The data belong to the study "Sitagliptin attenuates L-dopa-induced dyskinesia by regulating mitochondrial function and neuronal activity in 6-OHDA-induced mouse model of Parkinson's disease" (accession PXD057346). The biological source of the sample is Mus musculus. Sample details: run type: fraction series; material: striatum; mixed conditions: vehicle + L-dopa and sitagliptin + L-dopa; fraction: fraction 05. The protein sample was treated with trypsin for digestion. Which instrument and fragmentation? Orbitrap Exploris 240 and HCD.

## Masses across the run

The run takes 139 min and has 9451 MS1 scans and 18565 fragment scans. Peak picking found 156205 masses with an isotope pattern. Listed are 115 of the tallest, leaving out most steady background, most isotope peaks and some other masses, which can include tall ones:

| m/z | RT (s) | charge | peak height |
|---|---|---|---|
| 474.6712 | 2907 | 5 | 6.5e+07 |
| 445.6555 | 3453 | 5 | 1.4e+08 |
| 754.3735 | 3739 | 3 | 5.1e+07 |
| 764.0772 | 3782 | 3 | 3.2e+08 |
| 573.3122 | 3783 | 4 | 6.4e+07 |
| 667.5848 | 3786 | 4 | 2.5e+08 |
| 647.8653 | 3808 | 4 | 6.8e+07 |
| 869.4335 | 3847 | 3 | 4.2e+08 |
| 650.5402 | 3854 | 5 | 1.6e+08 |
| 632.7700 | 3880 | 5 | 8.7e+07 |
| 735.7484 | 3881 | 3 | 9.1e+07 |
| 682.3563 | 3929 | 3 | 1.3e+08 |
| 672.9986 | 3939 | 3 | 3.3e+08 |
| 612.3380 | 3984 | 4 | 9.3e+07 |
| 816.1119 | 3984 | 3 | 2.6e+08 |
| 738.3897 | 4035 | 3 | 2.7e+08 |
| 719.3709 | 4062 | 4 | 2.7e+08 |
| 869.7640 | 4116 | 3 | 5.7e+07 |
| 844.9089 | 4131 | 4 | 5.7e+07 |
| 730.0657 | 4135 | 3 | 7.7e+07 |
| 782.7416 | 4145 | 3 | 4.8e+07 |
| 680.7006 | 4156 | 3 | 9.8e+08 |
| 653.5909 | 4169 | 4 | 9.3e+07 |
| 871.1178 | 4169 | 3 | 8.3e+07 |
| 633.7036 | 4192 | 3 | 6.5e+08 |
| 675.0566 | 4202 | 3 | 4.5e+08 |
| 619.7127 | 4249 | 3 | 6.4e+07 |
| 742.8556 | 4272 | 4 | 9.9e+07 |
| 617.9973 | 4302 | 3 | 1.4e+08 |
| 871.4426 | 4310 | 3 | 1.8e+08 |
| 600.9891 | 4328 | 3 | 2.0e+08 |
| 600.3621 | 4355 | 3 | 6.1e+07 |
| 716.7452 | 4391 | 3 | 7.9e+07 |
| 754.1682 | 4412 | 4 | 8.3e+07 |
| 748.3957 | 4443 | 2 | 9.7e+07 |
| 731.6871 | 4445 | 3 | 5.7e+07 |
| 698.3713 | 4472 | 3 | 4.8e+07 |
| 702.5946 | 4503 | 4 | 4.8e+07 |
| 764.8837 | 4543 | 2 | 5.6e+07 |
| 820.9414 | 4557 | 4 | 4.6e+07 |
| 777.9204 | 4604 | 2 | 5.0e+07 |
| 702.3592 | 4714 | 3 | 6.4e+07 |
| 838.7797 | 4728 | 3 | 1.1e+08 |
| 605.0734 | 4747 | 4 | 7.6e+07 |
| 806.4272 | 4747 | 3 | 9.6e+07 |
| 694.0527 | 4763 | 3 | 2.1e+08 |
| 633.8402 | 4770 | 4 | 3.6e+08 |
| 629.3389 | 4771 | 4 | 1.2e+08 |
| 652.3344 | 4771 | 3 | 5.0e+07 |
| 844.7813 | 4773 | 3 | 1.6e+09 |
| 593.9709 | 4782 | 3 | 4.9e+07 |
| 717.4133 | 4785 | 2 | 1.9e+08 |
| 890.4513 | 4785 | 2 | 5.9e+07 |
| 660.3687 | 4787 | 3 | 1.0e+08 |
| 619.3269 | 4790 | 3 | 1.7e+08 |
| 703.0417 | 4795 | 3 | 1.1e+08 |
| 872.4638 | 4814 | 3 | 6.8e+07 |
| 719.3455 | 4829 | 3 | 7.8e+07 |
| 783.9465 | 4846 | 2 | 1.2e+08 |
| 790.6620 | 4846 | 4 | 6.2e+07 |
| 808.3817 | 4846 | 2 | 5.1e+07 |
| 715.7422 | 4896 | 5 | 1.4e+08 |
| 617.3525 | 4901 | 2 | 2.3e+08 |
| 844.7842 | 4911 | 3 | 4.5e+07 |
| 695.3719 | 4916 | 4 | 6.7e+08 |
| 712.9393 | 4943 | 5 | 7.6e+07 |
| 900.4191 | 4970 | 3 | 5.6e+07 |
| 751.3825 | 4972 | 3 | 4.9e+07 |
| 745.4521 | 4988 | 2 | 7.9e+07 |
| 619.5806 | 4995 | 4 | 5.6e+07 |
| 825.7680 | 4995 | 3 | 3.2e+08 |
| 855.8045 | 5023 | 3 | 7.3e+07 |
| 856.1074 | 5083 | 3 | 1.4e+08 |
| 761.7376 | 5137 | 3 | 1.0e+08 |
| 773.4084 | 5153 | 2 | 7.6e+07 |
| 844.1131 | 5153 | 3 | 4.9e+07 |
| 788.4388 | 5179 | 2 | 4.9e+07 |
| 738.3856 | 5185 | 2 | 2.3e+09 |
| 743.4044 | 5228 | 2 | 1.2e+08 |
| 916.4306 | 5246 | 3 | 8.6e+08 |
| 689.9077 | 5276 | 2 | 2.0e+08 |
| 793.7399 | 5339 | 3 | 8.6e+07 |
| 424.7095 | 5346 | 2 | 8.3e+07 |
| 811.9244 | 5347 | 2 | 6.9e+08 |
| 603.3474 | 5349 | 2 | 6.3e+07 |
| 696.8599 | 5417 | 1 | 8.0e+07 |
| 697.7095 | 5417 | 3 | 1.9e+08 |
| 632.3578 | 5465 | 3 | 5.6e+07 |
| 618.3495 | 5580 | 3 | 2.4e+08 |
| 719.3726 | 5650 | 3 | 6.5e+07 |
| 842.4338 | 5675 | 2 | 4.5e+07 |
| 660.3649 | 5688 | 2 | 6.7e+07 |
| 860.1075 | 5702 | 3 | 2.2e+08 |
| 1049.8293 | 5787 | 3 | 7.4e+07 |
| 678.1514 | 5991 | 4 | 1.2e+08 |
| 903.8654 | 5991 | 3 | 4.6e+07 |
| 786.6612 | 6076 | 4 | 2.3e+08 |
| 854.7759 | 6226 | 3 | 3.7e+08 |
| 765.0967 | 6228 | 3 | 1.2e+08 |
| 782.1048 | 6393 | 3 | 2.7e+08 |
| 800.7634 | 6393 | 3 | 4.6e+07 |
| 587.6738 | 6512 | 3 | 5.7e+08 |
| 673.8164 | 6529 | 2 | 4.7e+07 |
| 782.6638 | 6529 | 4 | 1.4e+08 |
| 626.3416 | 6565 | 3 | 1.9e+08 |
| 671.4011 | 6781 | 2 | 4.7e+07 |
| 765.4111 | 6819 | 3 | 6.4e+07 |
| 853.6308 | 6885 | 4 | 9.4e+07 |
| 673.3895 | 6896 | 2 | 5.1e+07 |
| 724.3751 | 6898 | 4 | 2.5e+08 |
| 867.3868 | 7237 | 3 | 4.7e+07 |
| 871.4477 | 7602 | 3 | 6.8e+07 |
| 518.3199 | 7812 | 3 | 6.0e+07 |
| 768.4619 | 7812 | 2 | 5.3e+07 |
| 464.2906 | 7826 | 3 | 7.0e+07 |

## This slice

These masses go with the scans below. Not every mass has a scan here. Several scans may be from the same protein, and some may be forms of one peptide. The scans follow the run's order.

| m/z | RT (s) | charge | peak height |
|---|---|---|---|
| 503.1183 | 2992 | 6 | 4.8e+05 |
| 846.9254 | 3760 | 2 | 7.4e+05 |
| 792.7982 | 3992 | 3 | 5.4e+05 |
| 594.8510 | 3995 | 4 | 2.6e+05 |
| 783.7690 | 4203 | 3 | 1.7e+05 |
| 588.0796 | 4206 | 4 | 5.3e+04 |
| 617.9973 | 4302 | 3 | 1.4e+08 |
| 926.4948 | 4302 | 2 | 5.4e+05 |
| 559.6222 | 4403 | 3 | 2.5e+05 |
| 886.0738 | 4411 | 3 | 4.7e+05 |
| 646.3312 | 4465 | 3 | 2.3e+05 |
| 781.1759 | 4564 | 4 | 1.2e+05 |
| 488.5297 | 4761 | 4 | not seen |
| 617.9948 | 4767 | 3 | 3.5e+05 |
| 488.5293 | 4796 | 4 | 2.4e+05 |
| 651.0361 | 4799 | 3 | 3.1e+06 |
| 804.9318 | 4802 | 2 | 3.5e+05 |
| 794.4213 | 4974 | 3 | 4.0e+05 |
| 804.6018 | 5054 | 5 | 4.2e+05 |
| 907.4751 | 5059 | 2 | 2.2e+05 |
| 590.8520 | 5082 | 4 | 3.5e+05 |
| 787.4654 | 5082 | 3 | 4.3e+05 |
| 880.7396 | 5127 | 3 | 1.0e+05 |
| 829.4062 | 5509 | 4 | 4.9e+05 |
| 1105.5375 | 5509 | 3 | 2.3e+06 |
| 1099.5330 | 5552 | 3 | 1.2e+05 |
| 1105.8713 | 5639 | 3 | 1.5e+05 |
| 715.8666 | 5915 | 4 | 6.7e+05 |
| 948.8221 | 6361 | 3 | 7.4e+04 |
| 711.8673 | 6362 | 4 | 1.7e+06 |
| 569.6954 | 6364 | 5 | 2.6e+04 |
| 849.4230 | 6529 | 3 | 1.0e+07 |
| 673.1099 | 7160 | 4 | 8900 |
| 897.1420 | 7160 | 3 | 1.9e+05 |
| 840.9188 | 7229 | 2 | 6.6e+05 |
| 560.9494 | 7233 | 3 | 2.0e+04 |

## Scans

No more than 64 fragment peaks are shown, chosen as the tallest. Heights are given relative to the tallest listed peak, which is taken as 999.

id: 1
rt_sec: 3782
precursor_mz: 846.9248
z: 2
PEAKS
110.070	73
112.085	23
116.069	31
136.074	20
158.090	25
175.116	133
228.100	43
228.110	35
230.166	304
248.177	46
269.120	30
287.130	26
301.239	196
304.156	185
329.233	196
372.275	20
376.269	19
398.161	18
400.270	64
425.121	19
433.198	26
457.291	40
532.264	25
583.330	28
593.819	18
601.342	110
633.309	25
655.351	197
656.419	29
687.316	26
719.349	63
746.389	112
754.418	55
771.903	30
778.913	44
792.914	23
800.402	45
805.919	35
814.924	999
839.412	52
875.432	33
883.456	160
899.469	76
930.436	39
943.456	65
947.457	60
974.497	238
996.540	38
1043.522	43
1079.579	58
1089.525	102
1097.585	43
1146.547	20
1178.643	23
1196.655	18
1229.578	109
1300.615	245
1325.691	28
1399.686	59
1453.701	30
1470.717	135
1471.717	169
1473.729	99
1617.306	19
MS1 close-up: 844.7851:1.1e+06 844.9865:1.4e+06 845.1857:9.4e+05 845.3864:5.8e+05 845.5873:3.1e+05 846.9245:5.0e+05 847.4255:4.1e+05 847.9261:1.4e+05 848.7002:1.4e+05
Top hit: (+229.16)-VAGM(+15.99)DVELTVEER, firm, 99%
Peak identities: Imm-R-17 (112.085), y1-17 (158.090), y1 (175.116), cleaved tag (230.166), y2-17 (287.130), a1 (301.239), y2 (304.156), b1 (329.233), a2 (372.275), b2 (400.270), y3 (433.198), b3 (457.291), y4 (532.264), y5 (633.309), b5-64 (655.351), b5 (719.349), y6 (746.389), b6-64 (754.418), b6-18 (800.402), precursor-64^2 (814.924), y7 (875.432), b7-64 (883.456), b7 (947.457), y8 (974.497), b8-64 (996.540), y9 (1089.525), b9-64 (1097.585), b10-64 (1196.655), y11-64 (1229.578), y12-64 (1300.615), b11-64 (1325.691)

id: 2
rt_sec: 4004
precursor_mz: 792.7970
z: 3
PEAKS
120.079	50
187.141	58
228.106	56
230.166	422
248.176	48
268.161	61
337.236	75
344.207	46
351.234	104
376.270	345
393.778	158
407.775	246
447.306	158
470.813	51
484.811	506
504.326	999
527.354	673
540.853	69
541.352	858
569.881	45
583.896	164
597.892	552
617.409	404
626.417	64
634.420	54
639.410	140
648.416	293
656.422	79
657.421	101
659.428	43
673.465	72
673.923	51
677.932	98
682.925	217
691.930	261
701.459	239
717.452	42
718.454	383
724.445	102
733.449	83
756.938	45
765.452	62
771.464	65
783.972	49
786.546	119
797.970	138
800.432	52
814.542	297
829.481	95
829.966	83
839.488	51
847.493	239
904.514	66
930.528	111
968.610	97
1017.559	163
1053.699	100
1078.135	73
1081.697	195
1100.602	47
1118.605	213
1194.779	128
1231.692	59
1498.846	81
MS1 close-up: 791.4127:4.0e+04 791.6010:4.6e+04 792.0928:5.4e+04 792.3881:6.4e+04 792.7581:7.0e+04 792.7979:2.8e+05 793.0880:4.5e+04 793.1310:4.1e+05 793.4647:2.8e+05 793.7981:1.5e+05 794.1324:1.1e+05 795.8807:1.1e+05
Top hit: (+229.16)-NK(+229.16)LPGLITSM(+15.99)ETIGAK(+229.16), firm, 99%
Peak identities: cleaved tag (230.166), internal LPG (268.161), b1 (344.207), b2^2 (351.234), y1 (376.270), b3^2 (407.775), y2 (447.306), b5^2 (484.811), y3 (504.326), b6^2 (541.352), b7^2 (597.892), y4 (617.409), b8-18^2 (639.410), b8^2 (648.416), a2 (673.465), b9-18^2 (682.925), b9^2 (691.930), b2 (701.459), y5 (718.454), b10-17^2 (756.938), b10^2 (765.452), precursor-64^3 (771.464), a3 (786.546), b3 (814.542), y6-18 (829.481), b11^2 (829.966), y6 (847.493), y7-64 (930.528), b5 (968.610), y8-64 (1017.559), a6 (1053.699), b6 (1081.697), y9-64 (1118.605), b7 (1194.779), y10-64 (1231.692), y13-64 (1498.846)

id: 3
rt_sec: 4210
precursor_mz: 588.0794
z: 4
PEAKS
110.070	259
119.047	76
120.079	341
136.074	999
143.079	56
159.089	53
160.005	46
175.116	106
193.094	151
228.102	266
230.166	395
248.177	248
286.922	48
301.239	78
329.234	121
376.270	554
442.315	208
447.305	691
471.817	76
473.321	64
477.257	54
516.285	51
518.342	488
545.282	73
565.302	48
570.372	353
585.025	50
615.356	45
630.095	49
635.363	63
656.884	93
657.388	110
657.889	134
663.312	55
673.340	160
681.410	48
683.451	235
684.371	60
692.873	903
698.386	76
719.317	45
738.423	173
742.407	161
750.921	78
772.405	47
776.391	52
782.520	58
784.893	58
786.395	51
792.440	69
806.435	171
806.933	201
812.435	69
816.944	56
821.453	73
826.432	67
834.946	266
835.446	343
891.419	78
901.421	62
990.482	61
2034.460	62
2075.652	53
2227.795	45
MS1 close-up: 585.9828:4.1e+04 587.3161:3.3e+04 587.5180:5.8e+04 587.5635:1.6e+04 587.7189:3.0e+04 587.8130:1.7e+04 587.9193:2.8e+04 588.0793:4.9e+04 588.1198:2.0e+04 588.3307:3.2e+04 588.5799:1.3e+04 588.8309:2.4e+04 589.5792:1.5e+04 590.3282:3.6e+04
Top hit: (+229.16)-VLQIVTN(+0.98)RDDVQGYAAK(+229.16), good, 95%
Peak identities: Imm-Y (136.074), internal AA (143.079), cleaved tag (230.166), a1 (301.239), b1 (329.234), y1 (376.270), b2 (442.315), y2 (447.305), y3 (518.342), b3 (570.372), b9^2 (635.363), b4 (683.451), b10^2 (692.873), y5 (738.423), b11^2 (742.407), b5 (782.520), b12^2 (806.435), b12^2 M+1 (806.933), b13-17^2 (826.432), b13^2 (834.946), b13^2 M+1 (835.446)

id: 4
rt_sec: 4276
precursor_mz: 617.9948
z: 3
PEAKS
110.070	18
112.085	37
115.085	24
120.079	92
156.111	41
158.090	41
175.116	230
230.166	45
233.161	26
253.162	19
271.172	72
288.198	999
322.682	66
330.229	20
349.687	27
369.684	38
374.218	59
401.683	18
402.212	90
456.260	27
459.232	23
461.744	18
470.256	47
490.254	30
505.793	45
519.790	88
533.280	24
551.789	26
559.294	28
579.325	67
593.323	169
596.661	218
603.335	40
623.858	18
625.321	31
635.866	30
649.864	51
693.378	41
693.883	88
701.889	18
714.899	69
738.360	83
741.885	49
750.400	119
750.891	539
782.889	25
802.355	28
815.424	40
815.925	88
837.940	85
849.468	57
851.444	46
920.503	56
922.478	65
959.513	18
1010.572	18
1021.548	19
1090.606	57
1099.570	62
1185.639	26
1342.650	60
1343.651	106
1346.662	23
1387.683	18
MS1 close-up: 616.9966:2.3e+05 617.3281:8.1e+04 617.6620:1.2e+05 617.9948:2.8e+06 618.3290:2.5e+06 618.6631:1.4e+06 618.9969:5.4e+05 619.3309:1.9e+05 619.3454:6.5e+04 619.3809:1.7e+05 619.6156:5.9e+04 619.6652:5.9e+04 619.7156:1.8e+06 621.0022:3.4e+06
Top hit: (+229.16)-GDGM(+15.99)RGLAVFISDIR, firm, 99%
Peak identities: Imm-R-17 (112.085), Imm-F (120.079), y1-17 (158.090), y1 (175.116), cleaved tag (230.166), y2-17 (271.172), y2 (288.198), a2 (374.218), b6-17^2 (401.683), b2 (402.212), b3 (459.232), y4 (490.254), b9^2 (551.789), precursor-64^3 (596.661), y5 (603.335), y11^2 (623.858), b10^2 (625.321), y6 (750.400), b13^2 (782.889), b6-17 (802.355), y7 (849.468), y8 (920.503), y10 (1090.606), b10-64 (1185.639)

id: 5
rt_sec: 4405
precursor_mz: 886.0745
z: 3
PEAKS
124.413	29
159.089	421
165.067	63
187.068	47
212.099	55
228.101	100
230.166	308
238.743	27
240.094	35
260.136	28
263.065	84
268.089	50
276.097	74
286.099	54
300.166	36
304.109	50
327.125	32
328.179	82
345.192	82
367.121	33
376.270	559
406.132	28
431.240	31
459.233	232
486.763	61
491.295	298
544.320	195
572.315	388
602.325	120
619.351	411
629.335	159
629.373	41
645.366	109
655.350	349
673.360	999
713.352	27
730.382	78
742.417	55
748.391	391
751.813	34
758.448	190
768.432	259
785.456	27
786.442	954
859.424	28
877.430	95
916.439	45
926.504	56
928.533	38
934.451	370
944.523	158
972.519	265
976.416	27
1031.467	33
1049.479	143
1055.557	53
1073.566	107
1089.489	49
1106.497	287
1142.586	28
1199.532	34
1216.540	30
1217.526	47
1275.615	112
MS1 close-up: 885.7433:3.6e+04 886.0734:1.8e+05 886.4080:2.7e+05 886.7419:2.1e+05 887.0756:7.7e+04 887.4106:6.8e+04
Top hit: (+229.16)-DNLTLWTSDM(+15.99)QGDGEEQN(+0.98)K(+229.16), firm, 99%
Peak identities: Imm-W (159.089), internal GE (187.068), cleaved tag (230.166), internal DM(+15.99) (263.065), internal M(+15.99)Q (276.097), internal TSD-18 (286.099), internal LW (300.166), internal TSD (304.109), b1 (345.192), y1 (376.270), a2 (431.240), b2 (459.233), y2 (491.295), a3 (544.320), b3 (572.315), y3-17 (602.325), y3 (619.351), a4 (645.366), b4-18 (655.350), b4 (673.360), y4-18 (730.382), y4 (748.391), a5 (758.448), b5-18 (768.432), b5 (786.442), y5-18 (859.424), y5 (877.430), y6-18 (916.439), y6 (934.451), a6 (944.523), b6 (972.519), y7-18 (1031.467), y7 (1049.479), b7-18 (1055.557), b7 (1073.566), y8 (1106.497), b8-18 (1142.586), y9-18 (1216.540), y9-17 (1217.526), b9 (1275.615)

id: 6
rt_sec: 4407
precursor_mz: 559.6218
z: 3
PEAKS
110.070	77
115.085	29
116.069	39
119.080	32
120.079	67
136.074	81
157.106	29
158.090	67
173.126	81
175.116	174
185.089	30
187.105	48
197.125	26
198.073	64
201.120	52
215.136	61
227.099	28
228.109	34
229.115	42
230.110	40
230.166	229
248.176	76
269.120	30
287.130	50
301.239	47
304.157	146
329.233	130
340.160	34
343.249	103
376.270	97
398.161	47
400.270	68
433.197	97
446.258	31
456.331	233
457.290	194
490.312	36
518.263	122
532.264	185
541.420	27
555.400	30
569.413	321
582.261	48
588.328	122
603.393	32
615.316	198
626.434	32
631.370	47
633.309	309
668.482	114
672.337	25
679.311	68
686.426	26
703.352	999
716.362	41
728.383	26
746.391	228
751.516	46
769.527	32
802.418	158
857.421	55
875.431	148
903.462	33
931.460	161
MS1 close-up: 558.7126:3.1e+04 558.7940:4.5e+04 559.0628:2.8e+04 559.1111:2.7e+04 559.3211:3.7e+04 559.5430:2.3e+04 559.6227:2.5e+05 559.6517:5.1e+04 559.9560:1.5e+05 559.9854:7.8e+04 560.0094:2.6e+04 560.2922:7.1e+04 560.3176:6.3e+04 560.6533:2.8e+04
Against scan 1, the neutral mass is about 15.99 Da lighter. Shared peaks include scan 1's b3, y1, y2, y3, y4, y5, y6 and y7. Moved by the same mass: scan 1's b5 to 703.352, b7 to 931.460.
Top hit: (+229.16)-VAGMDVELTVEER, firm, 99%
Peak identities: y1-18 (157.106), y1-17 (158.090), internal TV-28 (173.126), y1 (175.116), internal LT-18 (197.125), internal TV (201.120), internal LT (215.136), internal VE (229.115), cleaved tag (230.166), y2-17 (287.130), a1 (301.239), y2 (304.157), b1 (329.233), b2 (400.270), y3 (433.197), b3 (457.290), y4 (532.264), b4 (588.328), y5 (633.309), b5 (703.352), y6-18 (728.383), y6 (746.391), b6 (802.418), y7-18 (857.421), y7 (875.431), a7 (903.462), b7 (931.460)

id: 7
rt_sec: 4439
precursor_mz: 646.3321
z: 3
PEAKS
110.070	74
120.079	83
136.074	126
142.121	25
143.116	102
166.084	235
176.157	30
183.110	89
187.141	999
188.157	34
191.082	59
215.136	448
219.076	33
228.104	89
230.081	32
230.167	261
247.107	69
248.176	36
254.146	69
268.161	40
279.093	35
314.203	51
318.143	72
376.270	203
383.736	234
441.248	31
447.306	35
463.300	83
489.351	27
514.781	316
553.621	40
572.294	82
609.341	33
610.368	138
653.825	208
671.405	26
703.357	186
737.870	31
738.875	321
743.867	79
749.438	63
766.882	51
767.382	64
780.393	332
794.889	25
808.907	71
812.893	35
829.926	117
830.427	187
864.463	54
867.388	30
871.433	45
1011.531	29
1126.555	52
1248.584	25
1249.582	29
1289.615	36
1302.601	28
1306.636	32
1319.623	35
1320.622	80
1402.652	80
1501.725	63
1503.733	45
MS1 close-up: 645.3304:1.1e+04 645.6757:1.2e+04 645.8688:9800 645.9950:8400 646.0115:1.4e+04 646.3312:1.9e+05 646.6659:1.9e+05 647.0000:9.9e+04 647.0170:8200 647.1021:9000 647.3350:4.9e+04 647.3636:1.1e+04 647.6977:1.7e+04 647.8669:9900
Top hit: TLVM(+15.99)AVYDFDRFSK(+229.16), firm, 99%
Peak identities: Imm-F (120.079), Imm-Y (136.074), a2 (187.141), internal M(+15.99)A-28 (191.082), b2 (215.136), internal M(+15.99)A (219.076), cleaved tag (230.167), internal VM(+15.99) (247.107), internal YD (279.093), b3 (314.203), internal VM(+15.99)A (318.143), y1 (376.270), y4^2 (383.736), y5^2 (441.248), y2 (463.300), y6^2 (514.781), y7^2 (572.294), y3 (610.368), y8^2 (653.825), y9^2 (703.357), y10^2 (738.875), y4-17 (749.438), y5-17 (864.463), y6-17 (1011.531), y7-17 (1126.555), y8-17 (1289.615), y8 (1306.636)

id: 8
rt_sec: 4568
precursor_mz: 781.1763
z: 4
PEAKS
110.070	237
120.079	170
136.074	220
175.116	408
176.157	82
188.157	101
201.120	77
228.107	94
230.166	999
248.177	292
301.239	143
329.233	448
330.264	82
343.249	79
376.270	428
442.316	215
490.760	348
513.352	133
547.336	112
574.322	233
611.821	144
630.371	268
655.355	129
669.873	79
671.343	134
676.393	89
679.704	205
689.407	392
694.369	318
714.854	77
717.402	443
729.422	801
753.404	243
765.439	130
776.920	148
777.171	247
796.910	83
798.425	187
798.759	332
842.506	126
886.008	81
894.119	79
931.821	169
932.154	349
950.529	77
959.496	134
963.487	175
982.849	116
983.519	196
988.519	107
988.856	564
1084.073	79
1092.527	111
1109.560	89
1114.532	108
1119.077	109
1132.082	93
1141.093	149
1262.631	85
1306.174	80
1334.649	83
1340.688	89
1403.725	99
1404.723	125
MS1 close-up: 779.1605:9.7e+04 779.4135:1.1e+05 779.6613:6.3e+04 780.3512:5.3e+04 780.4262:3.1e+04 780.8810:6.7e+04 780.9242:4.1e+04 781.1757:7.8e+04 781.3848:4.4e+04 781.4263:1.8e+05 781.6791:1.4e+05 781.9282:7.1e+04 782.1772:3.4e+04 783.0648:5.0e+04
Top hit: (+229.16)-VIATDINESK(+229.16)LQELESYRGIQTR, firm, 99%
Peak identities: Imm-Y (136.074), y1 (175.116), cleaved tag (230.166), a1 (301.239), b1 (329.233), b2 (442.316), y8^2 (490.760), b3 (513.352), y5 (574.322), y10^2 (611.821), y15^3 (679.704), b5 (729.422), b10^2 (765.439), precursor-17^4 (776.920), precursor-17^4 M+1 (777.171), y13^2 (796.910), y18^3 (798.425), y18^3 M+1 (798.759), b6 (842.506), b12^2 (886.008), y22^3 (931.821), y22^3 M+1 (932.154), b13^2 (950.529), y8-17 (963.487), y9-17 (1092.527), y9 (1109.560), y17-17^2 (1132.082), y11-17 (1334.649), y21^2 (1340.688)

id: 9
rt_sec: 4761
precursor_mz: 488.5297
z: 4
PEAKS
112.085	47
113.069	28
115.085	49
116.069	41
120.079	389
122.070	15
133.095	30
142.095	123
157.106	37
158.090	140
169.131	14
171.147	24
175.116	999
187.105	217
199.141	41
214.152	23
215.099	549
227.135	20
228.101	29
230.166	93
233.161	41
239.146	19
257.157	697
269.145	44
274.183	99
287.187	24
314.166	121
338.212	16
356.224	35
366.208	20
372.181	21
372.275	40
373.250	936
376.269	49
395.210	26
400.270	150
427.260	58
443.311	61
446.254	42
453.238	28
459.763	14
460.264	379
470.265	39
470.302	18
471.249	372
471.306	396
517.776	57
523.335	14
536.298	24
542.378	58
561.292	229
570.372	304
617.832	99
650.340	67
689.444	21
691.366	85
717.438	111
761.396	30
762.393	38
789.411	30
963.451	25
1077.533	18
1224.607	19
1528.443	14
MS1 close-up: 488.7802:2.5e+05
Top hit: (+229.16)-GLAVFISDIRNC(+57.02)K(+229.16), firm, 99%
Peak identities: Imm-R-17 (112.085), Imm-F (120.079), cleaved tag (230.166), b1 (287.187), a2 (372.275), y1 (376.269), y4-17^2 (395.210), b2 (400.270), a3 (443.311), y5^2 (460.264), b3 (471.306), y6^2 (517.776), y2 (536.298), a4 (542.378), y7^2 (561.292), b4 (570.372), y8^2 (617.832), y3 (650.340), a5 (689.444), y9^2 (691.366), b5 (717.438), y4-17 (789.411)

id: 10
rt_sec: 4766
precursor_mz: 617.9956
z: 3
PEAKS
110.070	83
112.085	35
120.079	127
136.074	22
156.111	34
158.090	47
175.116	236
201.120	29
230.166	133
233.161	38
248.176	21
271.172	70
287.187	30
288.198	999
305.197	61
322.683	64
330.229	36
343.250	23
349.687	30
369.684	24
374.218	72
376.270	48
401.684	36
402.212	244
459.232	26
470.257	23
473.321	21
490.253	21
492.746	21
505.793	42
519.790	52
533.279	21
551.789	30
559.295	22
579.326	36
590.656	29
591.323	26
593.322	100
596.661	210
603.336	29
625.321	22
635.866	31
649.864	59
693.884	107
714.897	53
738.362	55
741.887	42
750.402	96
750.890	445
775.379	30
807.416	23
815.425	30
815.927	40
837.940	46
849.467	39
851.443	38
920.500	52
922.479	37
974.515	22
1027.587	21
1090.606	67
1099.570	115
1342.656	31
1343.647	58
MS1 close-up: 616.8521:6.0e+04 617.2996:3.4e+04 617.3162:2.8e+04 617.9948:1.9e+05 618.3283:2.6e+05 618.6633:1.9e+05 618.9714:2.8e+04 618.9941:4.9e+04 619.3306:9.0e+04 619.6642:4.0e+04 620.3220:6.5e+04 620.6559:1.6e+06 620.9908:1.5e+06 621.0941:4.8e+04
The same precursor as scan 4, but 8 min later. Shared peaks include scan 4's y1, y2, y4, y5, y6, y7, y8 and y10.
Top hit: (+229.16)-GDGM(+15.99)RGLAVFISDIR, firm, 99%
Peak identities: Imm-R-17 (112.085), Imm-F (120.079), y1-17 (158.090), y1 (175.116), internal IS (201.120), cleaved tag (230.166), y2-17 (271.172), b1 (287.187), y2 (288.198), a2 (374.218), b6-17^2 (401.684), b2 (402.212), b3 (459.232), y4 (490.253), b9^2 (551.789), precursor-64^3 (596.661), y5 (603.336), b10^2 (625.321), y6 (750.402), y7 (849.467), y8 (920.500), y10 (1090.606)

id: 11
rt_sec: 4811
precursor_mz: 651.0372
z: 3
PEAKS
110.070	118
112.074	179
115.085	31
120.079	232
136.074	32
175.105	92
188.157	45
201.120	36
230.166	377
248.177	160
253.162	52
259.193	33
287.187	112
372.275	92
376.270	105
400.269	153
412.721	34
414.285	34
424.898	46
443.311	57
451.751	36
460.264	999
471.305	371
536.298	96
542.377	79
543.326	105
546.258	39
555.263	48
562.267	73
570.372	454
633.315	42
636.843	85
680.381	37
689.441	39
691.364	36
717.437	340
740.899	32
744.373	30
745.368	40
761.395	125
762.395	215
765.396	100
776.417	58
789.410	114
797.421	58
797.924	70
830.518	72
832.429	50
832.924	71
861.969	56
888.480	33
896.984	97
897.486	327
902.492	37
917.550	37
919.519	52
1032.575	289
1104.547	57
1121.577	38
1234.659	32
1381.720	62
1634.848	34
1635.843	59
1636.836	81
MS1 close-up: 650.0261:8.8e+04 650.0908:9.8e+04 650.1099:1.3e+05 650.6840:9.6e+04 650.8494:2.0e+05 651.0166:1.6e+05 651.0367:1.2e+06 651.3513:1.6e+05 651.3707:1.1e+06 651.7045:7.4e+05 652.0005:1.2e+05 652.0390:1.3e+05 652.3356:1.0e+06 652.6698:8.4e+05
Same neutral mass as scan 9, at another charge. Shared peaks include that scan's b2, b3, b4, b5, y1, y2, y5^2 and y9^2.
Top hit: (+229.16)-GLAVFISDIRNC(+57.02)K(+229.16), firm, 99%
Peak identities: Imm-F (120.079), internal IS (201.120), cleaved tag (230.166), a1 (259.193), b1 (287.187), a2 (372.275), y1 (376.270), b2 (400.269), a3 (443.311), y5-17^2 (451.751), y5^2 (460.264), b3 (471.305), y2 (536.298), a4 (542.377), b4 (570.372), y3-17 (633.315), a5 (689.441), y9^2 (691.364), b5 (717.437), y10^2 (740.899), y11^2 (776.417), y4-17 (789.410), b6 (830.518), y5-17 (902.492), b7 (917.550), y5 (919.519), b8 (1032.575), y7-17 (1104.547), y7 (1121.577), y8 (1234.659), y9 (1381.720)

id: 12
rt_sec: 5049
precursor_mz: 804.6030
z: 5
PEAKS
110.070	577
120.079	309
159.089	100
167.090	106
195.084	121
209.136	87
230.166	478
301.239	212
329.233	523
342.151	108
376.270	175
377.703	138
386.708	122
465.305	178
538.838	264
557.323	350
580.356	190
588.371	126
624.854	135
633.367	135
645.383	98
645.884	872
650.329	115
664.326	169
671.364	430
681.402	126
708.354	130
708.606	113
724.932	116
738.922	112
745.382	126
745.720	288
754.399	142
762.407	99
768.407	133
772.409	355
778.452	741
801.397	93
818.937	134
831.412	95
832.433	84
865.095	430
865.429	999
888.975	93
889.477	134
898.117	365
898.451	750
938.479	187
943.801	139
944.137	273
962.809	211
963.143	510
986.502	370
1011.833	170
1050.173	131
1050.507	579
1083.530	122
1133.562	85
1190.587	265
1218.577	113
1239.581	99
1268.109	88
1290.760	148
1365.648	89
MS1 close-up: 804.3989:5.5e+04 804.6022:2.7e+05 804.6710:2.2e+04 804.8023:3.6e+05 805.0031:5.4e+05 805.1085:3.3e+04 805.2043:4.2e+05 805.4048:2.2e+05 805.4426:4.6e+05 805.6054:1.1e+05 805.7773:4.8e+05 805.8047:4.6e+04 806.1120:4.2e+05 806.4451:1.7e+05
Top hit: (+229.16)-VPMNTVDFGHVTEEWRDLQSAEK(+229.16)EEQEK(+229.16), firm, 99%
Peak identities: Imm-H (110.070), Imm-F (120.079), Imm-W (159.089), internal GH-28 (167.090), internal GH (195.084), cleaved tag (230.166), a1 (301.239), b1 (329.233), internal FGH (342.151), y1 (376.270), b3 (557.323), y6^2 (624.854), y3 (633.367), b10^2 (664.326), b4 (671.364), y4-17 (745.382), b5-18 (754.399), y4 (762.407), y9^2 (768.407), b5 (772.409), y16^3 (831.412), y10^2 (832.433), y17^3 (865.095), y17^3 M+1 (865.429), y11^2 (888.975), y11^2 M+1 (889.477), y18^3 (898.117), y18^3 M+1 (898.451), y19^3 (943.801), y19^3 M+1 (944.137), y20^3 (962.809), y20^3 M+1 (963.143), b7 (986.502), y21^3 (1011.833), y22^3 (1050.173), b8 (1133.562), b9 (1190.587)

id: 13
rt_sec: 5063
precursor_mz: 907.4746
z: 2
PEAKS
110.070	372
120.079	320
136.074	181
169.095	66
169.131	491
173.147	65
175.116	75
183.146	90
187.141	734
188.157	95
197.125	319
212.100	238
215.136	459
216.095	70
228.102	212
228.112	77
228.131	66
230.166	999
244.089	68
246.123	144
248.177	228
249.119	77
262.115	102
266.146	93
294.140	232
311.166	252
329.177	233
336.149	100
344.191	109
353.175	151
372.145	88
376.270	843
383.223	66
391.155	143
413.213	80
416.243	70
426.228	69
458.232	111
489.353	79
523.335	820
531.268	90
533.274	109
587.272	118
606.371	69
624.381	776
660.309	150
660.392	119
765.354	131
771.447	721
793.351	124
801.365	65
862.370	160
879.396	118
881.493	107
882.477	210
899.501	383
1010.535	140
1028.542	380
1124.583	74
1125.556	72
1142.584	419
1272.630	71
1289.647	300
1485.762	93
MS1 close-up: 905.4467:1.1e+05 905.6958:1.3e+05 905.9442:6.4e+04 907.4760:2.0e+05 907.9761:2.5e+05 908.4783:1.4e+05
Top hit: TLNPVFNEQFTFK(+229.16), firm, 99%
Peak identities: Imm-F (120.079), a2 (187.141), b2-18 (197.125), internal NP (212.100), b2 (215.136), internal NE-28 (216.095), internal LN (228.131), cleaved tag (230.166), internal NE (244.089), internal FT (249.119), internal FN (262.115), b3-18 (311.166), b3 (329.177), internal PVF (344.191), internal NEQ (372.145), y1 (376.270), internal FNE (391.155), b4 (426.228), internal NPVF (458.232), y2 (523.335), internal PVFNE (587.272), y3-18 (606.371), y3 (624.381), y4 (771.447), y5-18 (881.493), y5-17 (882.477), y5 (899.501), y6-18 (1010.535), y6 (1028.542), y7-18 (1124.583), y7-17 (1125.556), y7 (1142.584), y8-17 (1272.630), y8 (1289.647), y10 (1485.762)

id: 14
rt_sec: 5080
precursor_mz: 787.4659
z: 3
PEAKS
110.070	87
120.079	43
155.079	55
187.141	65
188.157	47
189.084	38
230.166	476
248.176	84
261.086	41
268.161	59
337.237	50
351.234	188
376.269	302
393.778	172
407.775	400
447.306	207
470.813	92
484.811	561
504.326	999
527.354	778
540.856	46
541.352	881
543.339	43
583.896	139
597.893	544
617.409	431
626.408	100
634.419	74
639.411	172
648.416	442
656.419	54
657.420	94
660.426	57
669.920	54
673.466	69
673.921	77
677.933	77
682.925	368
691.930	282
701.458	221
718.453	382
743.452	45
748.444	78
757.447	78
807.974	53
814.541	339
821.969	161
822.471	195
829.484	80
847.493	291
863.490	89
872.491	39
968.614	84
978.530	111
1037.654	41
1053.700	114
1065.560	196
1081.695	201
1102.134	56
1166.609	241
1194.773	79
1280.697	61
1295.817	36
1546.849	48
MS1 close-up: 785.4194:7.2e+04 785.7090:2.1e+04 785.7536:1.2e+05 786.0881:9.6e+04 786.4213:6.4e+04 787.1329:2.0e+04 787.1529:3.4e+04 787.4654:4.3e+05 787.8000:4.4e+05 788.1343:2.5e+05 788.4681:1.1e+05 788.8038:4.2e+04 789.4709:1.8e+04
Compared with scan 2, the neutral mass is about 15.99 Da lighter. Recurring here: that scan's b8^2, b9^2, y1, y2, y3, y4, y5 and y6. Moved by the same mass, divided by the ion's charge: scan 2's b10^2 to 757.447, b11^2 to 821.969.
Top hit: (+229.16)-NK(+229.16)LPGLITSMETIGAK(+229.16), firm, 99%
Peak identities: internal PG (155.079), internal TS (189.084), cleaved tag (230.166), internal ME (261.086), internal LPG (268.161), b2^2 (351.234), y1 (376.269), b3^2 (407.775), y2 (447.306), b5^2 (484.811), y3 (504.326), b6^2 (541.352), b7^2 (597.893), y4 (617.409), b8-18^2 (639.411), b8^2 (648.416), a2 (673.466), b9-18^2 (682.925), b9^2 (691.930), b2 (701.458), y5 (718.453), b10-18^2 (748.444), b10^2 (757.447), b3 (814.541), b11^2 (821.969), b11^2 M+1 (822.471), y6-18 (829.484), y6 (847.493), b12-18^2 (863.490), b12^2 (872.491), b5 (968.614), y7 (978.530), a6 (1053.700), y8 (1065.560), b6 (1081.695), y9 (1166.609), b7 (1194.773), b8 (1295.817), y13 (1546.849)

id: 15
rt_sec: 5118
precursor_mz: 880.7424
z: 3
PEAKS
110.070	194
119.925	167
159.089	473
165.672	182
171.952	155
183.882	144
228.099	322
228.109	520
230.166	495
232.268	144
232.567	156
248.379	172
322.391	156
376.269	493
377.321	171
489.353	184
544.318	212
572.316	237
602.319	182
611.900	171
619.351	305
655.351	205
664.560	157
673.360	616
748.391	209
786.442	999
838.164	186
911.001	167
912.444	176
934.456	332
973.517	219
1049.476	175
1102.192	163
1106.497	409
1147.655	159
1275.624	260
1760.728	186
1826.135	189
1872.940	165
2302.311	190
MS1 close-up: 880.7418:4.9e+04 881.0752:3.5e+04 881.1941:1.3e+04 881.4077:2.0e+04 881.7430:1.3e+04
Relative to scan 5, the neutral mass is about 16.00 Da lighter. Recurring here: scan 5's b5, b9, y1, y3, y4, y6, y7 and y8.
Top hit: (+229.16)-DNLTLWTSDMQGDGEEQN(+0.98)K(+229.16), good, 95%
Peak identities: Imm-W (159.089), cleaved tag (230.166), y1 (376.269), a3 (544.318), b3 (572.316), y3-17 (602.319), y3 (619.351), b4-18 (655.351), b4 (673.360), y4 (748.391), b5 (786.442), y6 (934.456), y7 (1049.476), y8 (1106.497), b9 (1275.624)

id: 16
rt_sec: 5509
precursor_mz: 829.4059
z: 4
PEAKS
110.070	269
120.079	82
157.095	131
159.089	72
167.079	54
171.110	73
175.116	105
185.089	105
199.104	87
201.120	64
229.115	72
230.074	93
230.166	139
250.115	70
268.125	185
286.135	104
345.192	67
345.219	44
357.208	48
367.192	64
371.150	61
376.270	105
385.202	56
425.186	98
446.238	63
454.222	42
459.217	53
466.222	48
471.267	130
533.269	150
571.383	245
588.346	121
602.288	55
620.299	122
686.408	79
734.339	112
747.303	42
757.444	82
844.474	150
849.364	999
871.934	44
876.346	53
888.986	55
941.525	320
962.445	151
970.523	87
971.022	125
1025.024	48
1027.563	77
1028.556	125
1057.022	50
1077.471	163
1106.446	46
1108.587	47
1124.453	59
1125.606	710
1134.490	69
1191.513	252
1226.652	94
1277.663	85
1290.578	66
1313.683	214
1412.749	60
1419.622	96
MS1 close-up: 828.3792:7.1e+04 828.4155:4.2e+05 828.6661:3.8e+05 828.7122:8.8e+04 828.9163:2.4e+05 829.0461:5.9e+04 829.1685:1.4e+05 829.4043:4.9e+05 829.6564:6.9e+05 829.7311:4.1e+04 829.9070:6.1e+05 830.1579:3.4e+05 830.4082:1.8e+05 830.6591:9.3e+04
Top hit: (+229.16)-DTSSNDIN(+0.98)GGVEPTPSTVSTPSPSADLLGLR, firm, 99%
Peak identities: internal GV (157.095), internal PS-18 (167.079), internal LG (171.110), y1 (175.116), internal PS (185.089), internal PT (199.104), internal TV (201.120), internal DI (229.115), internal ND (230.074), cleaved tag (230.166), internal IN(+0.98)G (286.135), b1 (345.192), y3 (345.219), internal PSAD (371.150), internal PSTV (385.202), b2 (446.238), y9^2 (471.267), b3 (533.269), y5 (571.383), b4-18 (602.288), b4 (620.299), y6 (686.408), b5 (734.339), y7 (757.444), y8 (844.474), b6 (849.364), y9 (941.525), b7 (962.445), y10 (1028.556), b8 (1077.471), y11-17 (1108.587), y11 (1125.606), b9 (1134.490), b10 (1191.513), y12 (1226.652), b11 (1290.578), y13 (1313.683), y14 (1412.749), b12 (1419.622)

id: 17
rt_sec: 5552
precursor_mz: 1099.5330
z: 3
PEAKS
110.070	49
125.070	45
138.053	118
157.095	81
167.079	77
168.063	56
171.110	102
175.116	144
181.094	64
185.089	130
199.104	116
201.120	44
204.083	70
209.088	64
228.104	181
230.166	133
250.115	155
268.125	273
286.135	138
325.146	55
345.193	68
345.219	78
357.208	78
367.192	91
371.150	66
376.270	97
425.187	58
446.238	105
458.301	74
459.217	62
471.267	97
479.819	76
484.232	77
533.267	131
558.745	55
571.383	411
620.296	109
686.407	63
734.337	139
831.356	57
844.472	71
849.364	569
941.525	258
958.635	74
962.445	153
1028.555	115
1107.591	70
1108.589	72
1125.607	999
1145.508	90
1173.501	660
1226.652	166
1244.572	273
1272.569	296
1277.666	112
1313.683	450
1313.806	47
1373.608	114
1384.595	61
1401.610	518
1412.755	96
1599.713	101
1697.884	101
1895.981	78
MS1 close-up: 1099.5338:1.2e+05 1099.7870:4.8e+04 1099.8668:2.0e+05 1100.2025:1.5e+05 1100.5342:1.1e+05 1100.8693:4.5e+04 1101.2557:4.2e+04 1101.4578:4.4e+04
Compared with scan 16, the neutral mass is about 18.02 Da lighter. The peaks in common include scan 16's y8, y9, y9^2, y10, y11, y12, y13 and y14. Moved by the same mass: that scan's b10 to 1173.501, b11 to 1272.569, b12 to 1401.610.
Top hit: (+229.16)-DTSSNDIN(-17.03)GGVEPTPSTVSTPSPSADLLGLR, fair, 75%
Peak identities: internal GV (157.095), internal PS-18 (167.079), internal LG (171.110), y1 (175.116), internal PT-18 (181.094), internal PS (185.089), internal PT (199.104), internal TV (201.120), cleaved tag (230.166), internal IN(-17.03)G (268.125), internal GVE (286.135), internal IN(-17.03)GG (325.146), b1 (345.193), y3 (345.219), internal PSAD (371.150), b2 (446.238), y4 (458.301), y9^2 (471.267), internal PTPST (484.232), b3 (533.267), y5 (571.383), b4 (620.296), y6 (686.407), b5 (734.337), b6-18 (831.356), y8 (844.472), b6 (849.364), y9 (941.525), b7 (962.445), y10 (1028.555), y11-18 (1107.591), y11-17 (1108.589), y11 (1125.607), a10 (1145.508), b10 (1173.501), y12 (1226.652), a11 (1244.572), b11 (1272.569), y13 (1313.683), a12 (1373.608), b12-17 (1384.595), b12 (1401.610), y14 (1412.755), b14 (1599.713), y17 (1697.884), y19 (1895.981)

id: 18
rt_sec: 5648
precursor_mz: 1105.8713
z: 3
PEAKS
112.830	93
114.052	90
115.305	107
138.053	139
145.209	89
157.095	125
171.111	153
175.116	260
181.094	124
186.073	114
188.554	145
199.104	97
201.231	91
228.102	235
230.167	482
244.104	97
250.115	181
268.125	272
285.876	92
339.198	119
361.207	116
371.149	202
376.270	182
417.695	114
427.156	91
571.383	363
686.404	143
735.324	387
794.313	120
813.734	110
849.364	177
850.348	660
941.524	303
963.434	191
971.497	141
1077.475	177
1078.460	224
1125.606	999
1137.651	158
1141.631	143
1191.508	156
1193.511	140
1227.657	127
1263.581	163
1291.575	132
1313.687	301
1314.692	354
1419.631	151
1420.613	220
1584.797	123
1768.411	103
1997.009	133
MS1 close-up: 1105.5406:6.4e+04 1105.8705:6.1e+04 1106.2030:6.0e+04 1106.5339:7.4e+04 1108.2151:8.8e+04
Top hit: (+229.16)-DTSSN(+0.98)DINGGVEPTPSTVSTPSPSADLLGLR via the M+1 peak, fair, 80% / (+229.16)-DTSSN(+0.98)DIN(+0.98)GGVEPTPSTVSTPSPSADLLGLR, speculative, 5%
The extra dalton could be deamidation or an isotope peak.
Peak identities (first sequence): y1 (175.116), cleaved tag (230.167), internal PSAD (371.149), y5 (571.383), y6 (686.404), b5 (735.324), b6 (850.348), y9 (941.524), b7 (963.434), b8 (1077.475), y11 (1125.606), b10 (1191.508), y13 (1313.687), y13 M+1 (1314.692), b12 (1419.631)

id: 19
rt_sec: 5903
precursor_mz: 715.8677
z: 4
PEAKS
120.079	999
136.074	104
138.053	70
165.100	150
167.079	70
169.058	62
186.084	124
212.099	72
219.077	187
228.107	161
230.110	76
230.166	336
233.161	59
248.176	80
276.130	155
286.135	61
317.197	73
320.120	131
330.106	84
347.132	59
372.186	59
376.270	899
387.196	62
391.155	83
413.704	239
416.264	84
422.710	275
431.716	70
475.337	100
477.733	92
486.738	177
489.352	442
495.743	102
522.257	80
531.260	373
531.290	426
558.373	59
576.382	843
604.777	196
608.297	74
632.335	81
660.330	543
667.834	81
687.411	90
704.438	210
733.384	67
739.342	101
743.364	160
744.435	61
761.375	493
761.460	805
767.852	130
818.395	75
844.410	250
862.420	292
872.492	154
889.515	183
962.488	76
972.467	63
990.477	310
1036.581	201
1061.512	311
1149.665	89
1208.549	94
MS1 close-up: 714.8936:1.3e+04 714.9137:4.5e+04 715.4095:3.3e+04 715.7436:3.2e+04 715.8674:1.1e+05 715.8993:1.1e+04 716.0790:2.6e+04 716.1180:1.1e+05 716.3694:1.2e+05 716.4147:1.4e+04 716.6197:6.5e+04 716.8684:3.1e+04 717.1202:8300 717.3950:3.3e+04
Top hit: (+229.16)-SVDETTQAM(+15.99)AFDGIIFQGQSLK(+229.16), firm, 99%
Peak identities: Imm-F (120.079), internal QG (186.084), internal TQ-18 (212.099), internal AM(+15.99) (219.077), internal TQ (230.110), cleaved tag (230.166), internal FQ (276.130), internal DGI (286.135), b1 (317.197), internal FDG (320.120), internal QAM(+15.99) (347.132), y1 (376.270), internal AFDG (391.155), b2 (416.264), y2 (489.352), b3 (531.290), y3-18 (558.373), y3 (576.382), a4 (632.335), b4 (660.330), y4-17 (687.411), y4 (704.438), a5 (733.384), b5-18 (743.364), y5-17 (744.435), b5 (761.375), y5 (761.460), b6-18 (844.410), b6 (862.420), y6-17 (872.492), y6 (889.515), a7 (962.488), b7-18 (972.467), b7 (990.477), y7 (1036.581), b8 (1061.512), y8 (1149.665), b9 (1208.549)

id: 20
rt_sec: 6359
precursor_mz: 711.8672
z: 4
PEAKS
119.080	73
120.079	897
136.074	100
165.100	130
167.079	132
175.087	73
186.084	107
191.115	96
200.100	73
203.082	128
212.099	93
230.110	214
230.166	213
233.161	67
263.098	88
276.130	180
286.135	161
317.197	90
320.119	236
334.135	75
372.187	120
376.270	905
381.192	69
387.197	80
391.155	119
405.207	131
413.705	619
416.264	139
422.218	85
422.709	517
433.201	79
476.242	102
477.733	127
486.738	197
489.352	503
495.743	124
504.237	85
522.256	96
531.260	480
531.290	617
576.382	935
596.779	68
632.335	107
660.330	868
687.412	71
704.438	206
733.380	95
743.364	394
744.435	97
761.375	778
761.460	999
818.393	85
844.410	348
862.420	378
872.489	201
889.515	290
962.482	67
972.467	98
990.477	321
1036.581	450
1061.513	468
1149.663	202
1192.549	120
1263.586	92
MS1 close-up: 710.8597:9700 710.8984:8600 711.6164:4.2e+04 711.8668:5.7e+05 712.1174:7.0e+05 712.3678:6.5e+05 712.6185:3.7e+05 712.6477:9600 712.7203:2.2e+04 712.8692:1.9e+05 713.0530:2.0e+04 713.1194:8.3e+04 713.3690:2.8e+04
Relative to scan 19, this peptide measures about 16.00 Da lighter. The peaks in common include scan 19's y1, y2, y3, y4, y5, y6, y7 and y8. Moved by the same mass: scan 19's b9 to 1192.549.
Top hit: (+229.16)-SVDETTQAMAFDGIIFQGQSLK(+229.16), firm, 99%
Peak identities: Imm-F (120.079), internal AM-28 (175.087), internal QG (186.084), internal QA (200.100), internal AM (203.082), internal TQ-18 (212.099), internal TQ (230.110), cleaved tag (230.166), internal FD (263.098), internal FQ (276.130), internal DGI (286.135), b1 (317.197), internal FDG (320.119), internal AFD (334.135), y1 (376.270), internal AFDG (391.155), b2 (416.264), internal FDGI (433.201), y2 (489.352), b3 (531.290), y3 (576.382), a4 (632.335), b4 (660.330), y4-17 (687.412), y4 (704.438), a5 (733.380), b5-18 (743.364), y5-17 (744.435), b5 (761.375), y5 (761.460), b6-18 (844.410), b6 (862.420), y6-17 (872.489), y6 (889.515), a7 (962.482), b7-18 (972.467), b7 (990.477), y7 (1036.581), b8 (1061.513), y8 (1149.663), b9 (1192.549), b10 (1263.586)

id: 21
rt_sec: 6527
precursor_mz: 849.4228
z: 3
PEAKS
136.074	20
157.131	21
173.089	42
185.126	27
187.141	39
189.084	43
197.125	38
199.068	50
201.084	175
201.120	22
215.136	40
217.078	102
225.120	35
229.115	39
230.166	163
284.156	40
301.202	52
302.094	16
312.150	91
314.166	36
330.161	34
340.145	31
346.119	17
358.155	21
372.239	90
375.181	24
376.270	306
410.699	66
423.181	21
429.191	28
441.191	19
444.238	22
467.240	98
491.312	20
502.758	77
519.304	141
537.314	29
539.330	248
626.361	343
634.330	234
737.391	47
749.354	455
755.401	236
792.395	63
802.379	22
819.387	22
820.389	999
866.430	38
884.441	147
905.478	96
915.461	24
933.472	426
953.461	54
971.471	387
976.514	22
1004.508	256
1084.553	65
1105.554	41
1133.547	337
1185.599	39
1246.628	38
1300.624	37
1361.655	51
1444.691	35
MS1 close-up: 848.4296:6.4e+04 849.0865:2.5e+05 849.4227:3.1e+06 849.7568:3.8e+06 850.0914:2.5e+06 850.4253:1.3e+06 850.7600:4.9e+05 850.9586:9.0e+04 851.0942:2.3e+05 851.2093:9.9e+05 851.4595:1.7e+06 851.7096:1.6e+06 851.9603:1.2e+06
Top hit: (+229.16)-AAFDDAIAELDTLSEESYK(+229.16), firm, 99%
Peak identities: Imm-Y (136.074), internal AI-28 (157.131), internal AE-28 (173.089), internal AI (185.126), internal TL-28 (187.141), internal DT-28 (189.084), internal TL-18 (197.125), internal DT-18 (199.068), internal AE (201.084), internal LS (201.120), internal TL (215.136), internal DT (217.078), internal LD (229.115), cleaved tag (230.166), b1 (301.202), internal DDA (302.094), internal LDT-18 (312.150), internal IAE (314.166), internal LDT (330.161), internal ELD-18 (340.145), internal SEE (346.119), internal ELD (358.155), b2 (372.239), y1 (376.270), internal AELD (429.191), a3 (491.312), b3 (519.304), y2 (539.330), y3 (626.361), b4 (634.330), y4-18 (737.391), b5 (749.354), y4 (755.401), a6 (792.395), b6-18 (802.379), b6 (820.389), y5-18 (866.430), y5 (884.441), a7 (905.478), b7-18 (915.461), b7 (933.472), y6-18 (953.461), y6 (971.471), a8 (976.514), b8 (1004.508), y7 (1084.553), a9 (1105.554), b9 (1133.547), y8 (1185.599), b10 (1246.628), y9 (1300.624), b11 (1361.655), b12-18 (1444.691)

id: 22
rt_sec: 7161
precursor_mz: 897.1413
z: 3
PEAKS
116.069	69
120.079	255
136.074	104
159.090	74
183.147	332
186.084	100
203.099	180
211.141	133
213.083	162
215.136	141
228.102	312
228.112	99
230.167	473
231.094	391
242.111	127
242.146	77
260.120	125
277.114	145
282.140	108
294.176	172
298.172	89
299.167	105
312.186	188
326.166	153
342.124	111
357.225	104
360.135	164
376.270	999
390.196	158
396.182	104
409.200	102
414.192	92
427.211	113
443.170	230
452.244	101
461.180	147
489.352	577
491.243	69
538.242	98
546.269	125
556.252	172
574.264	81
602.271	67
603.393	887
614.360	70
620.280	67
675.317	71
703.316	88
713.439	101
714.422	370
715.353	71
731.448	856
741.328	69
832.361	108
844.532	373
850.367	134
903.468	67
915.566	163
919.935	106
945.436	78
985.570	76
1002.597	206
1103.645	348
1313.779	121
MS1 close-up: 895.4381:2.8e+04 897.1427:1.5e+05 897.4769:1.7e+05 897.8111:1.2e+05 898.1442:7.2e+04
Top hit: TEETLFEIQGIDPITSAIQNLK(+229.16), firm, 99%
Peak identities: Imm-F (120.079), internal PI-28 (183.147), internal QG (186.084), a2 (203.099), internal PI (211.141), b2-18 (213.083), internal TL (215.136), cleaved tag (230.167), b2 (231.094), internal TSA-18 (242.111), internal IQ (242.146), internal TSA (260.120), internal FE (277.114), internal PIT-18 (294.176), internal IQG (299.167), internal PIT (312.186), internal IDP (326.166), b3-18 (342.124), b3 (360.135), y1 (376.270), internal LFE (390.196), internal QGID (414.192), internal DPIT (427.211), b4-18 (443.170), b4 (461.180), y2 (489.352), internal ETLF (491.243), a5 (546.269), b5-18 (556.252), b5 (574.264), y3 (603.393), b6-18 (703.316), y4-18 (713.439), y4-17 (714.422), y4 (731.448), b7-18 (832.361), y5 (844.532), b7 (850.367), y6 (915.566), b8-18 (945.436), y7-17 (985.570), y7 (1002.597), y8 (1103.645), y10 (1313.779)

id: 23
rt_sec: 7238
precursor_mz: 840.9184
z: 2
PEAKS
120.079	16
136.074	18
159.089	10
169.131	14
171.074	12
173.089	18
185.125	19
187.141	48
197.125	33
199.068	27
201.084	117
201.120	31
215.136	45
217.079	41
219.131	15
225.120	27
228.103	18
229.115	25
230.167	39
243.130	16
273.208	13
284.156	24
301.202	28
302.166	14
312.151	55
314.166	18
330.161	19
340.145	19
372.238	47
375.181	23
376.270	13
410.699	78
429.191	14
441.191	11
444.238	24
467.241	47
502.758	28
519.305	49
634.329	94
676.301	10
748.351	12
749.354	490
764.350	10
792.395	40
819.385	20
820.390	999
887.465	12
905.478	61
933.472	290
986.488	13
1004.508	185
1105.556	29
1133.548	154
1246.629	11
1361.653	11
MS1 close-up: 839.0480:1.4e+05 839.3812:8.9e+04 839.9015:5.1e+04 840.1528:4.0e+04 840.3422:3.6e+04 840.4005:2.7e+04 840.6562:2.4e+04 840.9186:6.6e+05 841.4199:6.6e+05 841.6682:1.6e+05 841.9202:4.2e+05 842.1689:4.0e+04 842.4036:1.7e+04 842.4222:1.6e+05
Relative to scan 21, this peptide measures about 865.42 Da lighter. Recurring here: scan 21's b4, b5, b6, b7, b8, b9, b10 and b11. Shifted by that mass: scan 21's y7 to 219.131 (y2 here).
Top hit: (+229.16)-AAFDDAIAELDTLS, firm, 99%
Peak identities: Imm-F (120.079), internal AE-28 (173.089), internal AI (185.125), internal TL-28 (187.141), internal TL-18 (197.125), internal DT-18 (199.068), internal AE (201.084), y2-18 (201.120), internal TL (215.136), internal DT (217.079), y2 (219.131), internal EL-18 (225.120), internal LD (229.115), cleaved tag (230.167), internal EL (243.130), a1 (273.208), b1 (301.202), y3-18 (302.166), internal LDT-18 (312.151), internal IAE (314.166), internal LDT (330.161), b2 (372.238), internal AELD (429.191), b3 (519.305), b4 (634.329), b5 (749.354), a6 (792.395), b6 (820.390), a7 (905.478), b7 (933.472), b8 (1004.508), a9 (1105.556), b9 (1133.548), b10 (1246.629), b11 (1361.653)

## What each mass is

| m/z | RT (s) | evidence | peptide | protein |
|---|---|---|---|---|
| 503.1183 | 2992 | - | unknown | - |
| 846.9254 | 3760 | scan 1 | (+229.16)-VAGM(+15.99)DVELTVEER | Ywhae |
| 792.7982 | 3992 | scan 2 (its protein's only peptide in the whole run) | (+229.16)-NK(+229.16)LPGLITSM(+15.99)ETIGAK(+229.16) | Exoc7 (rests on one peptide) |
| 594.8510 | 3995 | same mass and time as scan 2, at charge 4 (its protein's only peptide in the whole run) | (+229.16)-NK(+229.16)LPGLITSM(+15.99)ETIGAK(+229.16) | Exoc7 (rests on one peptide) |
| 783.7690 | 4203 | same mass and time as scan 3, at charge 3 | (+229.16)-VLQIVTN(+0.98)RDDVQGYAAK(+229.16) | Ap2a1 |
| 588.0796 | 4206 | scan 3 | (+229.16)-VLQIVTN(+0.98)RDDVQGYAAK(+229.16) | Ap2a1 |
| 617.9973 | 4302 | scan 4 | (+229.16)-GDGM(+15.99)RGLAVFISDIR | Ap2a1 (or a close relative) |
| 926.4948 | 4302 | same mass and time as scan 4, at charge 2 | (+229.16)-GDGM(+15.99)RGLAVFISDIR | Ap2a1 (or a close relative) |
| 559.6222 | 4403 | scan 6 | (+229.16)-VAGMDVELTVEER | Ywhae |
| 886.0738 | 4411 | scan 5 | (+229.16)-DNLTLWTSDM(+15.99)QGDGEEQN(+0.98)K(+229.16) | Ywhae |
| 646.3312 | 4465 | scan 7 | TLVM(+15.99)AVYDFDRFSK(+229.16) | Syt1 |
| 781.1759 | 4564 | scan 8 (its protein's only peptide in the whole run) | (+229.16)-VIATDINESK(+229.16)LQELESYRGIQTR | Bdh2 (rests on one peptide) |
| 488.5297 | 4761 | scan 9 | (+229.16)-GLAVFISDIRNC(+57.02)K(+229.16) | Ap2a1 (or a close relative) |
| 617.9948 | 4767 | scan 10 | (+229.16)-GDGM(+15.99)RGLAVFISDIR | Ap2a1 (or a close relative) |
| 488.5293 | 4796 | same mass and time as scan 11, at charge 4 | (+229.16)-GLAVFISDIRNC(+57.02)K(+229.16) | Ap2a1 (or a close relative) |
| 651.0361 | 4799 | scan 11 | (+229.16)-GLAVFISDIRNC(+57.02)K(+229.16) | Ap2a1 (or a close relative) |
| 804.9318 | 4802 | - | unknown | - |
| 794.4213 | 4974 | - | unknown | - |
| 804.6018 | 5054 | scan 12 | (+229.16)-VPMNTVDFGHVTEEWRDLQSAEK(+229.16)EEQEK(+229.16) | Syt1 |
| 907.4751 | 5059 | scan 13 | TLNPVFNEQFTFK(+229.16) | Syt1 |
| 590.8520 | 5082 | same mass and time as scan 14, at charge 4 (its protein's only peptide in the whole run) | (+229.16)-NK(+229.16)LPGLITSMETIGAK(+229.16) | Exoc7 (rests on one peptide) |
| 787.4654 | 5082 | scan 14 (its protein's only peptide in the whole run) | (+229.16)-NK(+229.16)LPGLITSMETIGAK(+229.16) | Exoc7 (rests on one peptide) |
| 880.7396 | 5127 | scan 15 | (+229.16)-DNLTLWTSDMQGDGEEQN(+0.98)K(+229.16) | Ywhae |
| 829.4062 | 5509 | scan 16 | (+229.16)-DTSSNDIN(+0.98)GGVEPTPSTVSTPSPSADLLGLR | Ap2a1 |
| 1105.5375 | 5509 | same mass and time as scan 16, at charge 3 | (+229.16)-DTSSNDIN(+0.98)GGVEPTPSTVSTPSPSADLLGLR | Ap2a1 |
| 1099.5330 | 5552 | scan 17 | (+229.16)-DTSSNDIN(-17.03)GGVEPTPSTVSTPSPSADLLGLR (uncertain) | Ap2a1, if the peptide is right |
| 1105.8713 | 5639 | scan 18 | (+229.16)-DTSSN(+0.98)DINGGVEPTPSTVSTPSPSADLLGLR via the M+1 peak (uncertain) | Ap2a1 |
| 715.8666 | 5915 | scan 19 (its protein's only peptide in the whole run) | (+229.16)-SVDETTQAM(+15.99)AFDGIIFQGQSLK(+229.16) | U2af2 (rests on one peptide) |
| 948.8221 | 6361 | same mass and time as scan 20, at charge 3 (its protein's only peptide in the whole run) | (+229.16)-SVDETTQAMAFDGIIFQGQSLK(+229.16) | U2af2 (rests on one peptide) |
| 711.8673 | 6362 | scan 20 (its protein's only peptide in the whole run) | (+229.16)-SVDETTQAMAFDGIIFQGQSLK(+229.16) | U2af2 (rests on one peptide) |
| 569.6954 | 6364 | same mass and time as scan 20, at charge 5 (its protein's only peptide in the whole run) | (+229.16)-SVDETTQAMAFDGIIFQGQSLK(+229.16) | U2af2 (rests on one peptide) |
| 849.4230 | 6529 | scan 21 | (+229.16)-AAFDDAIAELDTLSEESYK(+229.16) | Ywhae |
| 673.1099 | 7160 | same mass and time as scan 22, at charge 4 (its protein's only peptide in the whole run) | TEETLFEIQGIDPITSAIQNLK(+229.16) | Tank (rests on one peptide) |
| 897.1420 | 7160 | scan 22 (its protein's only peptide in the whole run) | TEETLFEIQGIDPITSAIQNLK(+229.16) | Tank (rests on one peptide) |
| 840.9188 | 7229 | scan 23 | (+229.16)-AAFDDAIAELDTLS | Ywhae |
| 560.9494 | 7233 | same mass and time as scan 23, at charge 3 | (+229.16)-AAFDDAIAELDTLS | Ywhae |

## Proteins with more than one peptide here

- Scans 1, 5, 6, 15, 21 and 23: 4 peptides of 14-3-3 protein epsilon (Ywhae, P62259). These scans cover residues 30-42, 197-215 and 226-244 of its 255 residues.
- Scans 3, 4, 9, 10, 11, 16 and 18: 4 peptides of AP-2 complex subunit alpha-1 (Ap2a1, P17426). These scans cover residues 7-24, 465-481 and 634-664 of its 977 residues. 2 of the peptides could also come from a close relative. Scan 17 may belong here too.
- Scans 7, 12 and 13: 3 peptides of Synaptotagmin-1 (Syt1, P46096). These scans cover residues 201-213, 223-236 and 245-272 of its 421 residues.